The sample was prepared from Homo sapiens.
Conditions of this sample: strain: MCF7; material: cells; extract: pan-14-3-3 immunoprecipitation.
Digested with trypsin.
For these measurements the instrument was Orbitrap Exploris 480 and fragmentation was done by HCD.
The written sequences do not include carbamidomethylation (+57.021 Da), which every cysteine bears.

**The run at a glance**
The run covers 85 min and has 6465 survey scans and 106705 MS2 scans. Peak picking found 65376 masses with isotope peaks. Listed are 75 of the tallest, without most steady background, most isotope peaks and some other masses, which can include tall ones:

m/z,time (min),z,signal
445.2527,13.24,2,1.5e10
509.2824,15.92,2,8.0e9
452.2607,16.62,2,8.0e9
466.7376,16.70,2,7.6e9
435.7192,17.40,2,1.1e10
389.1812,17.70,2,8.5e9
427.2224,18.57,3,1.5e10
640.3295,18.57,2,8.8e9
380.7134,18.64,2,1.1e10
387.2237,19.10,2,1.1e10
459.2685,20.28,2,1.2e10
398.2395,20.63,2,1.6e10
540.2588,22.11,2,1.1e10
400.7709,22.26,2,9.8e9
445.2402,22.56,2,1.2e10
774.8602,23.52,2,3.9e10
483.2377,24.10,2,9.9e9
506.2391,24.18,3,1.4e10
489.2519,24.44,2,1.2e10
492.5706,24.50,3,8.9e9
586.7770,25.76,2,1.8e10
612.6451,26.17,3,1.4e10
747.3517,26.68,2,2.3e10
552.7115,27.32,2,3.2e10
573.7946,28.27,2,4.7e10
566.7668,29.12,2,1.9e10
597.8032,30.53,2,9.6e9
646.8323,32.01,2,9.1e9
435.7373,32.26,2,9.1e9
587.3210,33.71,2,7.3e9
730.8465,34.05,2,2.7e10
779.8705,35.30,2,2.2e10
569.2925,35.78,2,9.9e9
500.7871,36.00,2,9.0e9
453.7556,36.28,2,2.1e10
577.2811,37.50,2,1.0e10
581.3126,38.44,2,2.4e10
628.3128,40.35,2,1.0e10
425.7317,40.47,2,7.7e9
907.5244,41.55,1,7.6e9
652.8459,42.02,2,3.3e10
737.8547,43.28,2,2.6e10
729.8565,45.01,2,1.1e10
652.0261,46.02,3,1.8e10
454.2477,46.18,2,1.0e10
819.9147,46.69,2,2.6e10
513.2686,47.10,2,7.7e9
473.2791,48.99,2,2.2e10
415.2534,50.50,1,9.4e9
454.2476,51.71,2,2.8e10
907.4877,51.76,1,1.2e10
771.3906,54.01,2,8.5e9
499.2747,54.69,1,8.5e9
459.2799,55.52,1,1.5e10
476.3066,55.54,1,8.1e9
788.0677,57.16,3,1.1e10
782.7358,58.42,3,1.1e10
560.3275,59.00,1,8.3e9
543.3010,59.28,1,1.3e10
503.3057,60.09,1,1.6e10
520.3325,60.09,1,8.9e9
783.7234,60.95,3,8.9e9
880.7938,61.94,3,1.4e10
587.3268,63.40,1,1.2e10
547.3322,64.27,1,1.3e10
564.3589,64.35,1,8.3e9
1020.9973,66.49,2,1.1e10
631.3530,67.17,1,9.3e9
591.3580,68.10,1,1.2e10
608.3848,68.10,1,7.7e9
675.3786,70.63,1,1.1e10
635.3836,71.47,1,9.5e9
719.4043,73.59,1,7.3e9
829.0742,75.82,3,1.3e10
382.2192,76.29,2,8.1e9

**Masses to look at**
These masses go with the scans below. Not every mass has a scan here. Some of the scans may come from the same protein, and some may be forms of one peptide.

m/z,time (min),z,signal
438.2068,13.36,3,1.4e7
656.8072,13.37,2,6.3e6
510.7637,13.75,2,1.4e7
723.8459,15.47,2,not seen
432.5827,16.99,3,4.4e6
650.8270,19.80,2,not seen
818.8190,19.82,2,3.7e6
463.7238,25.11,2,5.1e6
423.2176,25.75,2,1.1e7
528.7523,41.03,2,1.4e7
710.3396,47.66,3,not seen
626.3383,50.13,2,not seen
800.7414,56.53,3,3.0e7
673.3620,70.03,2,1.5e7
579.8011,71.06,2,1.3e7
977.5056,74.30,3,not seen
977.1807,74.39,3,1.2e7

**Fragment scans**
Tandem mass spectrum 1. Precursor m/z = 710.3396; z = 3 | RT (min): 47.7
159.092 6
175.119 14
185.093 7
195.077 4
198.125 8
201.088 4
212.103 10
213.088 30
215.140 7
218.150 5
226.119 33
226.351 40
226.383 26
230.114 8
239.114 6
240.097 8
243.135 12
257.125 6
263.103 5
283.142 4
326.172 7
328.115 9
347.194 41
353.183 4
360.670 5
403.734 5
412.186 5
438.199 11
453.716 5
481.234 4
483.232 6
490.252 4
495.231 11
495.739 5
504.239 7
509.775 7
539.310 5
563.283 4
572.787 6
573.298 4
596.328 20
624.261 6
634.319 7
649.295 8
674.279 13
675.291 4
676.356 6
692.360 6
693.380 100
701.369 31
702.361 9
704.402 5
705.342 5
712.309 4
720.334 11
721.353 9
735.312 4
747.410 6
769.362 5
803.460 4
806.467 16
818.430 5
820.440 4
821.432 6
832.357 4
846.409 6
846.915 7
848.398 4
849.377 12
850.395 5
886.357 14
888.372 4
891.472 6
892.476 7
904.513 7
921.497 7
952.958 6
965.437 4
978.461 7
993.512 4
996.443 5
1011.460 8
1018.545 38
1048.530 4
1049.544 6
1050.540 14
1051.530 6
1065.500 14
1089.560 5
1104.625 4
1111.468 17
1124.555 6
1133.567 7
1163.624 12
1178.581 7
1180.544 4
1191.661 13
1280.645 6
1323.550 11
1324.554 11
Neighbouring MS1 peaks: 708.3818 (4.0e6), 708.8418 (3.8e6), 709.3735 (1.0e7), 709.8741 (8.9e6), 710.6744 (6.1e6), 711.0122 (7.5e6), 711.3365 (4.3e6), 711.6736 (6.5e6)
What each peak is: 175.12 y1, 185.09 int. PD-CO, 198.13 a2, 201.09 int. AE, 212.10 int. PN, 213.09 int. PD, 226.12 b2, 263.10 int. FD, 283.14 int. PNA, 326.17 int. PDL, 328.12 int. DPD, 347.19 y7++, 403.73 y8++, 412.19 int. PNAE, 438.20 b4, 509.78 y10++, 539.31 y5, 596.33 y6, 624.26 int. PDPNAE, 649.30 b6, 674.28 int. PNAEFD, 676.36 y7-NH3, 693.38 y7, 705.34 y13++, 720.33 b7, 806.47 y8, 832.36 b8-NH3, 846.41 y16++, 846.92 y16++ 13C, 849.38 b8, 921.50 y9, 996.44 b9, 1018.55 y10, 1111.47 b10, 1133.57 y11, 1280.65 y12, 1323.55 b12, 1324.55 b12 13C
Rank 1: PQPDPNAEFDPDLPGGGLHR (confidence 0.99)

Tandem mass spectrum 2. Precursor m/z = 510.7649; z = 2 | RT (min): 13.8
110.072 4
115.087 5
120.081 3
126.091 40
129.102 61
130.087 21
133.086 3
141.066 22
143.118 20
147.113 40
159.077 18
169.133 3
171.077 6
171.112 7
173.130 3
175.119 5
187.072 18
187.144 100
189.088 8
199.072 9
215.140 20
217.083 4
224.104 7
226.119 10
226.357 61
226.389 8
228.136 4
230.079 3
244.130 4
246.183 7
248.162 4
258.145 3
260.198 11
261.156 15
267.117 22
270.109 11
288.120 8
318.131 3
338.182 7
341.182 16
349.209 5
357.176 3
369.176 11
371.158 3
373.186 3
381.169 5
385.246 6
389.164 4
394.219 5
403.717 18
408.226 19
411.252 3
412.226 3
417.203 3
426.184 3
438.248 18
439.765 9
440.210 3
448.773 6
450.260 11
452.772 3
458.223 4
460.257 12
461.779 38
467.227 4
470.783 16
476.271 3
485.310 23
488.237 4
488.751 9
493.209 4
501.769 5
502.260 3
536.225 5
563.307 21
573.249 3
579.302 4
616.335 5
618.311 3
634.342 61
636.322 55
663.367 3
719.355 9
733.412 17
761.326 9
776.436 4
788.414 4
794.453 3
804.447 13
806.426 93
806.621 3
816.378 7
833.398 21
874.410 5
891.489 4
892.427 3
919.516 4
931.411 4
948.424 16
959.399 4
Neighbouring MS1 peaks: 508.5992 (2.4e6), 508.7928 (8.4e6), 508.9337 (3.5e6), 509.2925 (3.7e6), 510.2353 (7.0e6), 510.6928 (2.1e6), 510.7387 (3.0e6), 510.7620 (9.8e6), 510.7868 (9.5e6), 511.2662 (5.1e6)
What each peak is: 129.10 y1-H2O, 130.09 y1-NH3, 147.11 y1, 189.09 a2, 199.07 b2-H2O, 217.08 b2, 246.18 y2, 258.15 int. SAV, 270.11 b3-H2O, 288.12 b3, 318.13 int. STE, 369.18 b4-H2O, 389.16 int. ASTE, 394.22 y8-NH3++, 440.21 b5-H2O, 458.22 b5, 476.27 y4, 501.77 prec-H2O++, 502.26 prec-NH3++, 563.31 y5, 616.34 y6-H2O, 634.34 y6, 733.41 y7, 804.45 y8, 874.41 b9, 891.49 y9
Rank 1: ESAVASTEVK (confidence 0.99)

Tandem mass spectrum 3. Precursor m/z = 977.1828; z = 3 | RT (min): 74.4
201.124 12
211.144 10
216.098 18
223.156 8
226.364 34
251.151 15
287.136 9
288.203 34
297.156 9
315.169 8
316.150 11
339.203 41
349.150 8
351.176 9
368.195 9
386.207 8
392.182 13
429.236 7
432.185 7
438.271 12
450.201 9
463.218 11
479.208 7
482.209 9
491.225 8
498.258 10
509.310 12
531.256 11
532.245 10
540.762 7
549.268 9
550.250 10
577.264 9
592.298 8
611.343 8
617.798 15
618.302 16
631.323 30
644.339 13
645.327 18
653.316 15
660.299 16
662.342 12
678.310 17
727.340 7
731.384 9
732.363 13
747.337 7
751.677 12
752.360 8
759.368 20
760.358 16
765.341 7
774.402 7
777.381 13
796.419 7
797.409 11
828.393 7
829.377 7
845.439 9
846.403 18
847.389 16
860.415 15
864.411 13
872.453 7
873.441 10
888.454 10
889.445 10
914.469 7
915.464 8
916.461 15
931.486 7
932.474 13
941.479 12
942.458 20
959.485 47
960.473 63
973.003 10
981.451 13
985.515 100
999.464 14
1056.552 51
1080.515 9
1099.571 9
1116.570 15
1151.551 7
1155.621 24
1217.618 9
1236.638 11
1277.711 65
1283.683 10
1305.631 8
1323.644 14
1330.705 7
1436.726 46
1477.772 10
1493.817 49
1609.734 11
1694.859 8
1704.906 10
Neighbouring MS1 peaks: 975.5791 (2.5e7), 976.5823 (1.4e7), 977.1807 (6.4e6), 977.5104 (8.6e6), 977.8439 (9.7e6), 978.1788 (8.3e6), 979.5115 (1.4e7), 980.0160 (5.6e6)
What each peak is: 288.20 y2, 316.15 int. TVD, 339.20 int. PLQ, 351.18 b3, 386.21 y3-NH3, 438.27 int. PLQV, 491.23 b9++, 509.31 int. PLQVA, 532.25 b10-NH3++, 540.76 b10++, 617.80 b12-H2O++, 618.30 b12-H2O++ 13C, 631.32 y5, 653.32 b13-H2O++, 888.45 y8, 973.00 b19++, 981.45 b9, 985.52 y9, 1056.55 y10, 1080.52 b10, 1151.55 b11, 1155.62 y11, 1283.68 y12, 1305.63 b13-H2O, 1323.64 b13, 1436.73 b14, 1493.82 y14
Rank 1: VNHMPSTVDVATALPLQVAPSAVPMDLR (confidence 0.99)

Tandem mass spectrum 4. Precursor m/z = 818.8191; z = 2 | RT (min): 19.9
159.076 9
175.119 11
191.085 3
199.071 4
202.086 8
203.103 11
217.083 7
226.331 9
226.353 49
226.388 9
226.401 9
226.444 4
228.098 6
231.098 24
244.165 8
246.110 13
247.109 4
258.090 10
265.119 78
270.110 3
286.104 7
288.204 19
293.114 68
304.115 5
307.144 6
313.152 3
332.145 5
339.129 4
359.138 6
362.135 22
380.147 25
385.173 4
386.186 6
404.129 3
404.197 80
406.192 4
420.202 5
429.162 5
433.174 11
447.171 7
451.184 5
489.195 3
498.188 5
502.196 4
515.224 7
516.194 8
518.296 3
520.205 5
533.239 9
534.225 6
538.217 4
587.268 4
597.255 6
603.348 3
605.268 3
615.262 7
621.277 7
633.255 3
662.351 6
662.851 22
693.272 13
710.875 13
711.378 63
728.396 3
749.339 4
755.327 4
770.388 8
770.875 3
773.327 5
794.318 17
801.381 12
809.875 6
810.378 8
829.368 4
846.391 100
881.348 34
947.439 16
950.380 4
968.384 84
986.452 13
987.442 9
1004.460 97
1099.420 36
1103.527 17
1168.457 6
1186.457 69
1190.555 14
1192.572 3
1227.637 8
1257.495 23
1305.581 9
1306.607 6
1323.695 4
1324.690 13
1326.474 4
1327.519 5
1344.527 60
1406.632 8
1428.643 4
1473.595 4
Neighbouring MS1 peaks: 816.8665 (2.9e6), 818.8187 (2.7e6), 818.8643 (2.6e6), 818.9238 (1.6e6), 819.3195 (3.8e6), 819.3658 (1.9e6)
What each peak is: 159.08 int. SA, 199.07 int. ES-H2O, 217.08 int. ES, 228.10 int. SAS-H2O, 246.11 int. SAS, 258.09 int. PC, 265.12 a2, 293.11 b2, 307.14 y2, 362.14 b3-H2O, 380.15 b3, 386.19 y3-H2O, 404.20 y3, 433.17 b4-H2O, 451.18 b4, 520.21 b5-H2O, 533.24 y4, 538.22 b5, 693.27 y5, 794.32 y6, 881.35 y7, 950.38 y8-H2O, 968.38 y8, 1099.42 y9, 1168.46 y10-H2O, 1186.46 y10, 1257.50 y11, 1344.53 y12
Rank 1: YESASMSSTCEPCK (confidence 0.99)
Probably mixed in: TETDSVGTPQSNGGMR, 2+, precursor 818.87. Ions: 175.12 y1, 231.10 b2, 332.15 b3, 420.20 y4, 447.17 b4, 621.28 y6, 749.34 y7, 846.39 y8, 947.44 y9, 1004.46 y10, 1103.53 y11, 1190.56 y12, 1305.58 y13, 1406.63 y14

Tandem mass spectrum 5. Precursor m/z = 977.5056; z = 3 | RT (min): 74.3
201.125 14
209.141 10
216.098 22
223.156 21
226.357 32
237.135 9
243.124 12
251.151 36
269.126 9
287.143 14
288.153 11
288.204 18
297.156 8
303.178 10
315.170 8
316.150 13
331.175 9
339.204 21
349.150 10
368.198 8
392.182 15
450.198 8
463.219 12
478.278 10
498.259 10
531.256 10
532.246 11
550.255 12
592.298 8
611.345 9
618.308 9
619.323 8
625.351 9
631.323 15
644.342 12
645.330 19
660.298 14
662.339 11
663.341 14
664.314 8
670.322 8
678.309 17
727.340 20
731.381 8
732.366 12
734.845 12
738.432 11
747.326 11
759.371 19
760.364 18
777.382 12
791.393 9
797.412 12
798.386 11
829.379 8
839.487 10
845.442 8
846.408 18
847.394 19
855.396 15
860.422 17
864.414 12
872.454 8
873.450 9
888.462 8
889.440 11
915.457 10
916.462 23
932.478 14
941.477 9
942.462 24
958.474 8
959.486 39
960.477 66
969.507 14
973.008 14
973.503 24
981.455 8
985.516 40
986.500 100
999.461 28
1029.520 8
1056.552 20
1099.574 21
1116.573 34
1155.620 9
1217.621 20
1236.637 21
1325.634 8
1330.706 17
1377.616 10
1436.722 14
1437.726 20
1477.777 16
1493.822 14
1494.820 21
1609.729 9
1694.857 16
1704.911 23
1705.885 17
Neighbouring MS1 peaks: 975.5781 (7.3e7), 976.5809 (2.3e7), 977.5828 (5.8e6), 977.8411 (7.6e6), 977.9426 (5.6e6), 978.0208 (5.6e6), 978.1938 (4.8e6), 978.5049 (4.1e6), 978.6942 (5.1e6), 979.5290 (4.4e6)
Compared with scan 3, this peptide measures about 0.97 Da heavier. Shared peaks include scan 3's b9, b14, y2, y5, y8, y9, y10 and y11. Shifted by that mass, divided by the ion's charge: scan 3's b19++ to 973.50.
What each peak is: 288.20 y2, 532.25 b10-NH3++, 631.32 y5, 888.46 y8, 973.50 b19++, 981.46 b9, 985.52 y9, 1056.55 y10, 1155.62 y11, 1436.72 b14, 1437.73 b14 13C, 1477.78 y14-NH3
Rank 1: VNHMPSTVDVATALPLQ[Deamidated]VAPSAVPMDLR (confidence 0.65); else VNHMPSTVDVATALPLQVAPSAVPMDLR via the M+1 peak (confidence 0.15); else VN[Deamidated]HMPSTVDVATALPLQVAPSAVPMDLR (confidence 0.05)

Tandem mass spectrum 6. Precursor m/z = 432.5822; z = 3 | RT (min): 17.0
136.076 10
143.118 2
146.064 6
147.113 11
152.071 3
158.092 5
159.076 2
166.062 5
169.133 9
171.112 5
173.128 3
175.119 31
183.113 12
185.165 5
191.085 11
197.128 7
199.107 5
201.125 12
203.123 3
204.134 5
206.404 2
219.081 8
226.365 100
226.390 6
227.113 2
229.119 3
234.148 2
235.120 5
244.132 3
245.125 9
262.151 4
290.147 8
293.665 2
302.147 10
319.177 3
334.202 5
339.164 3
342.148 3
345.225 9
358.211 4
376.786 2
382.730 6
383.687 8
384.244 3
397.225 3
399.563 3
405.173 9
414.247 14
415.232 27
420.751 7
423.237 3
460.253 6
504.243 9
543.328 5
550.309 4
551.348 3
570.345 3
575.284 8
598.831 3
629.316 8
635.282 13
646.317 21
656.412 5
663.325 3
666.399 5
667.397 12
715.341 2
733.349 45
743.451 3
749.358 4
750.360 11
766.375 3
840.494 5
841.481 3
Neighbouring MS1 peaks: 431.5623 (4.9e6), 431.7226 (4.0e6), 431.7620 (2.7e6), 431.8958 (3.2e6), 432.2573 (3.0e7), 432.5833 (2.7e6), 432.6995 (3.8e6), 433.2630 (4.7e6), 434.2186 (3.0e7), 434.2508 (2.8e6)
What each peak is: 147.11 y1, 169.13 a2, 197.13 b2, 244.13 y2-NH3, 358.21 y3, 399.56 y12+++, 420.75 y8++, 543.33 y5, 550.31 y11++, 598.83 y12++, 656.41 y6, 743.45 y7, 840.49 y8
Rank 1: VPTSAPSLGKPNK (confidence 0.85)

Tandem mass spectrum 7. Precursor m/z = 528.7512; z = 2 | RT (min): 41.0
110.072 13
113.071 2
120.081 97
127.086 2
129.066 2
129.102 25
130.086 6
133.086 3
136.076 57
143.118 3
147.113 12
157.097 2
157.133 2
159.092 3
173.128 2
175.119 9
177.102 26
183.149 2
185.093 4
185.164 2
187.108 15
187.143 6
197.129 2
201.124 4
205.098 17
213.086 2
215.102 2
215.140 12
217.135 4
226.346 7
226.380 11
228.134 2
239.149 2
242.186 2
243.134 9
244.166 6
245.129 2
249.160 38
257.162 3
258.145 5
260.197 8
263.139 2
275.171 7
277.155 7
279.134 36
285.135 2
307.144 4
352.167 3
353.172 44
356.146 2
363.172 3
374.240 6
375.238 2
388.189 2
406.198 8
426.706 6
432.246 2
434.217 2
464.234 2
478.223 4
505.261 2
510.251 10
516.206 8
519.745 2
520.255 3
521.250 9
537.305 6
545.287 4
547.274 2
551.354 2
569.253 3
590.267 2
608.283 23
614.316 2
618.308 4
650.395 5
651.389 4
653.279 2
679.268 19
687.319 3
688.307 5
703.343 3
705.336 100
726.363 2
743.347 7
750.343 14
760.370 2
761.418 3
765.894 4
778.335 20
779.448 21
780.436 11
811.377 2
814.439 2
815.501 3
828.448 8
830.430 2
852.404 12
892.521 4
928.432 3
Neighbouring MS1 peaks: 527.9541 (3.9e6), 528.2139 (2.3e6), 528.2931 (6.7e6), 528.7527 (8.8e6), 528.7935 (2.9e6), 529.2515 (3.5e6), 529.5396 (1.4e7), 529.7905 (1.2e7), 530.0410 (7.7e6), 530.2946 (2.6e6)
What each peak is: 120.08 imm F, 175.12 y1, 177.10 a2, 205.10 b2, 257.16 y2-NH3, 352.17 b3, 353.17 y6++, 426.71 y7++, 434.22 y3, 519.75 prec-H2O++, 521.25 y4, 590.27 y5-H2O, 608.28 y5, 687.32 y6-H2O, 688.31 y6-NH3, 705.34 y6, 852.40 y7
Rank 1: GFFPSSCVR (confidence 0.99)
Probably mixed in: YIEIYVQK, 2+, precursor 528.29. Ions: 147.11 y1, 275.17 y2, 277.16 b2, 374.24 y3, 406.20 b3, 537.31 y4, 892.52 y7

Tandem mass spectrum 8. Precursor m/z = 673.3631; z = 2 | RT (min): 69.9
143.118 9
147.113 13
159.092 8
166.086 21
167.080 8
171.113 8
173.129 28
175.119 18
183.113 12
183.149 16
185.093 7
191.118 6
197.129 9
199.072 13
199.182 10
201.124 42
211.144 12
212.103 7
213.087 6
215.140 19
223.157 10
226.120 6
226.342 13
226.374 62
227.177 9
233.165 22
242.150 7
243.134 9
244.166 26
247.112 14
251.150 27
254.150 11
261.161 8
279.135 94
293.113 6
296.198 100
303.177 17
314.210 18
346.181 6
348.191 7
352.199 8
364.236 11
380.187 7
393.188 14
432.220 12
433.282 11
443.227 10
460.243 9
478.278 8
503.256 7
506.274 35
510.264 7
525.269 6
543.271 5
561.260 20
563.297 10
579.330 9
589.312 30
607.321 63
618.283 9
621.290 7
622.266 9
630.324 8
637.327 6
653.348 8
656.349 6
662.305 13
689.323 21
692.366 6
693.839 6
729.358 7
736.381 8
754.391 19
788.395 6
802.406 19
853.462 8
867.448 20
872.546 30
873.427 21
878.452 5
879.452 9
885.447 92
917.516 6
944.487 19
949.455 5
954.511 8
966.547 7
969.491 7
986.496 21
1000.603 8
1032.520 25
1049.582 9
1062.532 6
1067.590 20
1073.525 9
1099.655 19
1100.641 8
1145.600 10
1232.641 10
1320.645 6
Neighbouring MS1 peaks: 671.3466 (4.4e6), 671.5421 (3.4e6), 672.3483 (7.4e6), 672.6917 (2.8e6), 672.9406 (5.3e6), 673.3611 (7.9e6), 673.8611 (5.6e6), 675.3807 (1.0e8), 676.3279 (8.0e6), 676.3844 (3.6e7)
What each peak is: 173.13 a2, 183.11 b2-H2O, 201.12 b2, 279.14 y2, 296.20 b3-H2O, 314.21 b3, 348.19 int. SLF, 352.20 int. THL, 380.19 y3, 393.19 int. PGTH, 443.23 y8++, 506.27 int. PGTHL, 607.32 int. PGTHLT, 630.32 y5, 788.40 y7, 853.46 b8, 867.45 y8-H2O, 885.45 y8, 966.55 b9, 1032.52 y9, 1049.58 b10-H2O, 1067.59 b10, 1145.60 y10, 1232.64 y11
Rank 1: LSLFPGTHLTPY (confidence 0.99)

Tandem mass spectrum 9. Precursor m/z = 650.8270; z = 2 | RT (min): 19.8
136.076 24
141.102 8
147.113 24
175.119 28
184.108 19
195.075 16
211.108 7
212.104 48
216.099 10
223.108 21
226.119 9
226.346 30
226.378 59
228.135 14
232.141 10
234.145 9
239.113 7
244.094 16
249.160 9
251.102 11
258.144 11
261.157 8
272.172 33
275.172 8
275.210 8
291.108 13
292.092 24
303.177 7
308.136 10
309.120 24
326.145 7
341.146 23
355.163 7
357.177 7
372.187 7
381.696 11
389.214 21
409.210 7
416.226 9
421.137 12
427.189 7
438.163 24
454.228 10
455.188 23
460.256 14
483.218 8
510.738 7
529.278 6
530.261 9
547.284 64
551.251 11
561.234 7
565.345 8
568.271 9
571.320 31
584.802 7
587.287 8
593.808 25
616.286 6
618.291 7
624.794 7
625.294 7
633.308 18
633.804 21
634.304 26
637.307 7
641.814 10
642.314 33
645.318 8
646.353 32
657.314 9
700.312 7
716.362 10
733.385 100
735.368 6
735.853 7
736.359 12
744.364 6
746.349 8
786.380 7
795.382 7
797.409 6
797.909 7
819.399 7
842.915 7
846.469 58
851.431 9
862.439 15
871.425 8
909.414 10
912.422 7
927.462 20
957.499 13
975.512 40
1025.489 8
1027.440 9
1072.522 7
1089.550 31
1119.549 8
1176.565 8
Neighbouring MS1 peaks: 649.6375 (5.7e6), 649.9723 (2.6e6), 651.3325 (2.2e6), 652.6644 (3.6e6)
What each peak is: 147.11 y1, 184.11 a2, 195.08 b2-NH3, 212.10 b2, 216.10 int. NE-CO, 244.09 int. NE, 258.14 y2-NH3, 275.17 y2, 308.14 b3-H2O, 309.12 b3-NH3, 326.15 b3, 341.15 int. PNE, 357.18 int. NEL, 372.19 y3-NH3, 389.21 y3, 438.16 b4-NH3, 454.23 int. PNEL, 455.19 b4, 460.26 y4, 529.28 y5-H2O, 530.26 y5-NH3, 547.28 y5, 551.25 b5-NH3, 568.27 b5, 584.80 y11-H2O++, 593.81 y11++, 642.31 prec-NH3++, 646.35 y6, 716.36 y7-NH3, 733.39 y7, 736.36 b7-H2O, 846.47 y8, 957.50 y9-H2O, 975.51 y9, 1072.52 y10-NH3, 1089.55 y10
Rank 1: NPNELSVSANQK (confidence 0.99)

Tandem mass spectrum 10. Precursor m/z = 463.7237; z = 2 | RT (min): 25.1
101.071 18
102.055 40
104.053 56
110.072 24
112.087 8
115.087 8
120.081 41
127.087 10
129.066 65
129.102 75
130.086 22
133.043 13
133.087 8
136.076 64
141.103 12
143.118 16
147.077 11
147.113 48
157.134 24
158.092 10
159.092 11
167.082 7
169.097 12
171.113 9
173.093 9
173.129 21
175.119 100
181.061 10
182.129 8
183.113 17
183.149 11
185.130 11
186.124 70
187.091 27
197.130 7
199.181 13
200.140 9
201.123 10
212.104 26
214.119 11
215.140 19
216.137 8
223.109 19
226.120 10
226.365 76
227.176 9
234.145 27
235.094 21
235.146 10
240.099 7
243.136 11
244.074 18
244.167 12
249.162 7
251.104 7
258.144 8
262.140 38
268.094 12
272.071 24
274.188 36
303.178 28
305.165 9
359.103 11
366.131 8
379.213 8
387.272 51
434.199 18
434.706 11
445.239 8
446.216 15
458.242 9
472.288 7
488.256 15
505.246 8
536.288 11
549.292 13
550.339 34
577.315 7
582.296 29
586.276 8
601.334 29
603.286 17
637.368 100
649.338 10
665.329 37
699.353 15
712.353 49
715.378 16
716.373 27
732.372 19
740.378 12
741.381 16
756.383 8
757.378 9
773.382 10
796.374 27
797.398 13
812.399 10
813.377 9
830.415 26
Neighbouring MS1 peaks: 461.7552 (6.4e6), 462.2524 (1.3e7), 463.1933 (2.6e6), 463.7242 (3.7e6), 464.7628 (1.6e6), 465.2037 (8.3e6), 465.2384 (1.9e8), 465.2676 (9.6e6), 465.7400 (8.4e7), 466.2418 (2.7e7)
What each peak is: 102.06 a1, 112.09 imm R-NH3, 133.04 imm C(cam), 136.08 imm Y, 158.09 y1-NH3, 175.12 y1, 272.07 b2-H2O, 274.19 y2, 359.10 b3-H2O, 387.27 y3, 550.34 y4, 637.37 y5, 797.40 y6
Rank 1: ECSYLVR (confidence 0.99)

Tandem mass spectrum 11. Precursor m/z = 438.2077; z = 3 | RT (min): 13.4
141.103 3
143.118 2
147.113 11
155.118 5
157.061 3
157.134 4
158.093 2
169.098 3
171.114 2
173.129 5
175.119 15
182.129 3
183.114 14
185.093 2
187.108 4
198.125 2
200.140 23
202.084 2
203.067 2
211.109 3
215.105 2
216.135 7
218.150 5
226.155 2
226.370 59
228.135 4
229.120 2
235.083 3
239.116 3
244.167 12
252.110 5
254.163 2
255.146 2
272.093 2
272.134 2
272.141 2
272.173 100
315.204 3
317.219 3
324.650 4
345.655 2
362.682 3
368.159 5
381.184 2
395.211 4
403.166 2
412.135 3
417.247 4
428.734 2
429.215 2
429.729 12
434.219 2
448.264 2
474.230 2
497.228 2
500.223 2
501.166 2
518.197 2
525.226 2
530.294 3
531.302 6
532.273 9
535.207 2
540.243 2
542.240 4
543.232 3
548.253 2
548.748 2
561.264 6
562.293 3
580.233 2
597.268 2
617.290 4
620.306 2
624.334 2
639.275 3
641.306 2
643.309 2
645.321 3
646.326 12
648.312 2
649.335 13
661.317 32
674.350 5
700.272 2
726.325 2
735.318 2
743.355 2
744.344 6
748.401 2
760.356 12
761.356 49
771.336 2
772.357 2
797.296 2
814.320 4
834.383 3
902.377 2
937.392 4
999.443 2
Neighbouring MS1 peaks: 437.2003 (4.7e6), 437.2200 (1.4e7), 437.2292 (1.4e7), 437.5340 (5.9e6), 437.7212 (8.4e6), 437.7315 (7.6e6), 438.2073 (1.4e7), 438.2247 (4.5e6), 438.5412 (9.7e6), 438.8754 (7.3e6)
What each peak is: 158.09 y1-NH3, 175.12 y1, 200.14 a2, 211.11 b2-NH3, 228.14 b2, 254.16 y2-H2O, 255.15 y2-NH3, 272.13 y5-H2O++, 272.17 y2, 474.23 y4, 525.23 int. LNHC, 561.26 y5, 639.28 b5, 674.35 y6, 735.32 b6-NH3, 834.38 y7
Rank 1: NLNHCISSDPR (confidence 0.99)

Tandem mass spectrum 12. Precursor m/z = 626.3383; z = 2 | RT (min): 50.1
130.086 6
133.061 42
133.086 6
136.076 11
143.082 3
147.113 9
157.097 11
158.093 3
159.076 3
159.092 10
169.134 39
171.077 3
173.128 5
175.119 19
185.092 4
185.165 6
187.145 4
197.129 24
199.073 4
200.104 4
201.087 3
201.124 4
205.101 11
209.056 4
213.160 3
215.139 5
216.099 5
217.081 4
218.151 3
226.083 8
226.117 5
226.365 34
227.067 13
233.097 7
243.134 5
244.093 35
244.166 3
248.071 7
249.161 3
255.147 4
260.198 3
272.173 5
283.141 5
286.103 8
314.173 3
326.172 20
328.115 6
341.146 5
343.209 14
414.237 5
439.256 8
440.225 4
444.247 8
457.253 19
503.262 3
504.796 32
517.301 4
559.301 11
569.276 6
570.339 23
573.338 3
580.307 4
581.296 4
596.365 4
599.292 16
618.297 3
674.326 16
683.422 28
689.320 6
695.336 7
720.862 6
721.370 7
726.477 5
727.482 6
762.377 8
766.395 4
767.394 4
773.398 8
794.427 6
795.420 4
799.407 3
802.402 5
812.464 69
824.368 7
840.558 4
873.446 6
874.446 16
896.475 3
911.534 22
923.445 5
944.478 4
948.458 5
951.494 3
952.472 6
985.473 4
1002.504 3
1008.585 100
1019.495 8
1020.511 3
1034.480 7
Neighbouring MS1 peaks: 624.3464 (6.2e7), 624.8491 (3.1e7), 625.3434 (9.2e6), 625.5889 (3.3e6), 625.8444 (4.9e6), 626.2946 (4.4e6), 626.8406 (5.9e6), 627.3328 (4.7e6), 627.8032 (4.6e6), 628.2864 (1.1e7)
What each peak is: 158.09 y1-NH3, 169.13 int. PV-CO, 175.12 y1, 197.13 int. PV, 215.14 int. EL-CO, 216.10 a2, 226.08 b2-H2O, 226.12 int. QP, 227.07 b2-NH3, 243.13 int. EL, 244.09 b2, 283.14 int. NPA, 326.17 int. PVE, 341.15 b3, 343.21 y3, 439.26 int. PVEL, 440.23 y4-NH3, 457.25 y4, 504.80 y9++, 570.34 y5, 683.42 y6, 795.42 b7, 812.46 y7, 911.53 y8, 1008.59 y9
Rank 1: DQPVELLNPAR (confidence 0.99)

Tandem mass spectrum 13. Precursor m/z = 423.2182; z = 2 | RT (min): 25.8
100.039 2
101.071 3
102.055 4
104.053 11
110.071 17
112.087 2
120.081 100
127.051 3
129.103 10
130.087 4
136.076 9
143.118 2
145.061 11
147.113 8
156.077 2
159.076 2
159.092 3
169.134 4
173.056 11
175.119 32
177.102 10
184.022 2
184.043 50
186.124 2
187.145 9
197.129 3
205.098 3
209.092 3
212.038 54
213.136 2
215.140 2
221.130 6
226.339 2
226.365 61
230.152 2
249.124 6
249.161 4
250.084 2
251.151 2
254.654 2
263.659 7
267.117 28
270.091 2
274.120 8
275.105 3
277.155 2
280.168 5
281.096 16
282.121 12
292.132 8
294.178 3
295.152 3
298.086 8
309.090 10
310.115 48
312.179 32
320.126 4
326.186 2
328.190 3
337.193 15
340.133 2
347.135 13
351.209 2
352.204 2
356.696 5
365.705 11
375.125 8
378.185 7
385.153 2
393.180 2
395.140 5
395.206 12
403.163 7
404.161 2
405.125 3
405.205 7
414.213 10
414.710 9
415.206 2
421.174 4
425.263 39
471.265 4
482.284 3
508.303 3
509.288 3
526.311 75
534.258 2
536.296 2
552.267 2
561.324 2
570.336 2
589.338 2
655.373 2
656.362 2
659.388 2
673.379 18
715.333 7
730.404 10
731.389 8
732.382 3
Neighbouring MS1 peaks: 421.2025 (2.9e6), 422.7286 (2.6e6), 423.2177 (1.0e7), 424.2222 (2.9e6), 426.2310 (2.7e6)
What each peak is: 110.07 imm H, 112.09 imm R-NH3, 120.08 imm F, 145.06 a2, 173.06 b2, 175.12 y1, 177.10 int. GF-CO, 187.15 int. TL-CO, 197.13 int. TL-H2O, 205.10 int. GF, 215.14 int. TL, 221.13 int. FT-CO, 249.12 int. FT, 251.15 int. LH, 254.65 y4-H2O++, 263.66 y4++, 292.13 a3, 295.15 y2-NH3, 312.18 y2, 320.13 b3, 328.19 y5-H2O++, 337.19 y5++, 356.70 y6-H2O++, 365.71 y6++, 393.18 a4, 403.16 b4-H2O, 414.21 prec-H2O++, 421.17 b4, 425.26 y3, 508.30 y4-H2O, 509.29 y4-NH3, 526.31 y4, 534.26 b5, 655.37 y5-H2O, 673.38 y5, 730.40 y6
Rank 1: N[Deamidated]GFTLHR (confidence 0.99)

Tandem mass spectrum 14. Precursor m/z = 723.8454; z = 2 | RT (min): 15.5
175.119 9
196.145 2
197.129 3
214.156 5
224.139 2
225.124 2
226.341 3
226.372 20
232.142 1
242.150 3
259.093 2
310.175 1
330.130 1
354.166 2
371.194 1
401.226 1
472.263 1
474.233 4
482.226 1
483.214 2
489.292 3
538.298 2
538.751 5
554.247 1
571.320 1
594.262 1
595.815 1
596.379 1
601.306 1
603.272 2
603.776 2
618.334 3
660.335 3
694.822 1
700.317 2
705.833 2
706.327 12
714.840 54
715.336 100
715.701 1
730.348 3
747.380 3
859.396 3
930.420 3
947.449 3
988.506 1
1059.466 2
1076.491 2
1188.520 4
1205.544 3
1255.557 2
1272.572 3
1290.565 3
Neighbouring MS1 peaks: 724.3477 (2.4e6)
What each peak is: 175.12 y1, 259.09 int. EE, 330.13 int. Q[Deamidated]AE, 354.17 b4-NH3, 371.19 b4, 474.23 y8++, 482.23 b5-H2O, 483.21 b5-NH3, 538.75 y9++, 554.25 b6-NH3, 601.31 y5-NH3, 618.33 y5, 700.32 b7, 714.84 prec-H2O++, 715.34 prec-NH3++, 730.35 y6-NH3, 747.38 y6, 859.40 y7-NH3, 930.42 y8-NH3, 947.45 y8, 1059.47 y9-NH3, 1076.49 y9, 1255.56 b12-NH3, 1272.57 b12
Rank 1: GLQ[Deamidated]AEAEERESAR (confidence 0.55)

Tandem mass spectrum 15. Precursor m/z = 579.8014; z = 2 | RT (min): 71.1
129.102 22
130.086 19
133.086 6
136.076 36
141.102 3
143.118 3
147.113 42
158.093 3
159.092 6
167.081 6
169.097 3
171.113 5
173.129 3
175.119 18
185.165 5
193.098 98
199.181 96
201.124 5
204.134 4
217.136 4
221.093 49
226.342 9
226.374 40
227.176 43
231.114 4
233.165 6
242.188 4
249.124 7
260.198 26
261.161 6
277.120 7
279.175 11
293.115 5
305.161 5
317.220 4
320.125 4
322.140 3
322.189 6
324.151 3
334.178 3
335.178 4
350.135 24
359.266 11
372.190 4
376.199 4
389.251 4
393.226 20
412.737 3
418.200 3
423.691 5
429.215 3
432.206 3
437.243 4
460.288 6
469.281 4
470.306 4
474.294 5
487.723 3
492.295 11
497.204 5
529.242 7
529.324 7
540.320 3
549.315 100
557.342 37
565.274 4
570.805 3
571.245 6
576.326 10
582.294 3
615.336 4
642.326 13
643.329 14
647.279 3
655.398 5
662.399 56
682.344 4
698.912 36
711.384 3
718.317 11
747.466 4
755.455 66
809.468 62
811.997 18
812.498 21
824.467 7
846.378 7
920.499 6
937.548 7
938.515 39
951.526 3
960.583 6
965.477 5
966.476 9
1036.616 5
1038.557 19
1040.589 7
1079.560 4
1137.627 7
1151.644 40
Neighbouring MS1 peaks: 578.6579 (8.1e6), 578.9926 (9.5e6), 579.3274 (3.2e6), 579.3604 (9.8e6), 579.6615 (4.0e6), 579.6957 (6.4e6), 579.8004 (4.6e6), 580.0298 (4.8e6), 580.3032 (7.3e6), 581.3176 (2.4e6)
What each peak is: 136.08 imm Y, 158.09 y1-NH3, 175.12 y1, 193.10 a2, 221.09 b2, 305.16 y2-NH3, 322.14 a3, 322.19 y2, 350.14 b3, 376.20 y3-NH3, 393.23 y3, 492.30 y4, 497.20 b4, 549.32 y5, 662.40 y6, 809.47 y7, 920.50 y8-H2O, 938.52 y8, 966.48 b9-H2O
Rank 1: GYEFLGVAFR (confidence 0.99)
Probably mixed in: DYLHLPPEIVPATLR, 3+, precursor 578.66. Ions: 389.25 y3, 460.29 y4, 529.24 b4, 557.34 y5, 642.33 b5, 965.48 b8

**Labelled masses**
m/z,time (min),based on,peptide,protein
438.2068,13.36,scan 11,NLNHCISSDPR,HDAC4
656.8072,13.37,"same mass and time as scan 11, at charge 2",NLNHCISSDPR,HDAC4
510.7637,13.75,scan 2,ESAVASTEVK,HDAC4
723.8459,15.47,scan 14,GLQ[Deamidated]AEAEERESAR (uncertain),-
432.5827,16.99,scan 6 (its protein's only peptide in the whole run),VPTSAPSLGKPNK,NCKAP5L (rests on one peptide)
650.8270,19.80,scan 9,NPNELSVSANQK,DNMBP
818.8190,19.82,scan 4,YESASMSSTCEPCK,PCM1
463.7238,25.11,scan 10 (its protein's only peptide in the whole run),ECSYLVR,SHB (rests on one peptide)
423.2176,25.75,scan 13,N[Deamidated]GFTLHR,FBXO45
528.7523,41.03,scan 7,GFFPSSCVR,DNMBP
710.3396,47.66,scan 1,PQPDPNAEFDPDLPGGGLHR,ZNF593
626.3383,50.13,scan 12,DQPVELLNPAR,HDAC4
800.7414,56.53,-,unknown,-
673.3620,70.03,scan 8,LSLFPGTHLTPY,HDAC4
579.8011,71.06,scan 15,GYEFLGVAFR,FBXO45
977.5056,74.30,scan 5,VNHMPSTVDVATALPLQ[Deamidated]VAPSAVPMDLR (modification uncertain),HDAC4
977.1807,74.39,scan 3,VNHMPSTVDVATALPLQVAPSAVPMDLR,HDAC4

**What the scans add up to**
- Scans 2, 3, 5, 8, 11 and 12: 5 peptides of Histone deacetylase 4 (HDAC4, P56524). These scans cover residues 14-52, 163-172, 190-200 and 385-396 of its 1084 residues.
- Scans 7 and 9: 2 peptides of Dynamin-binding protein (DNMBP, Q6XZF7). These scans cover residues 114-122 and 1528-1539 of its 1577 residues.
- Scans 13 and 15: 2 peptides of F-box/SPRY domain-containing protein 1 (FBXO45, P0C2W1). These scans cover residues 128-134 and 246-255 of its 286 residues.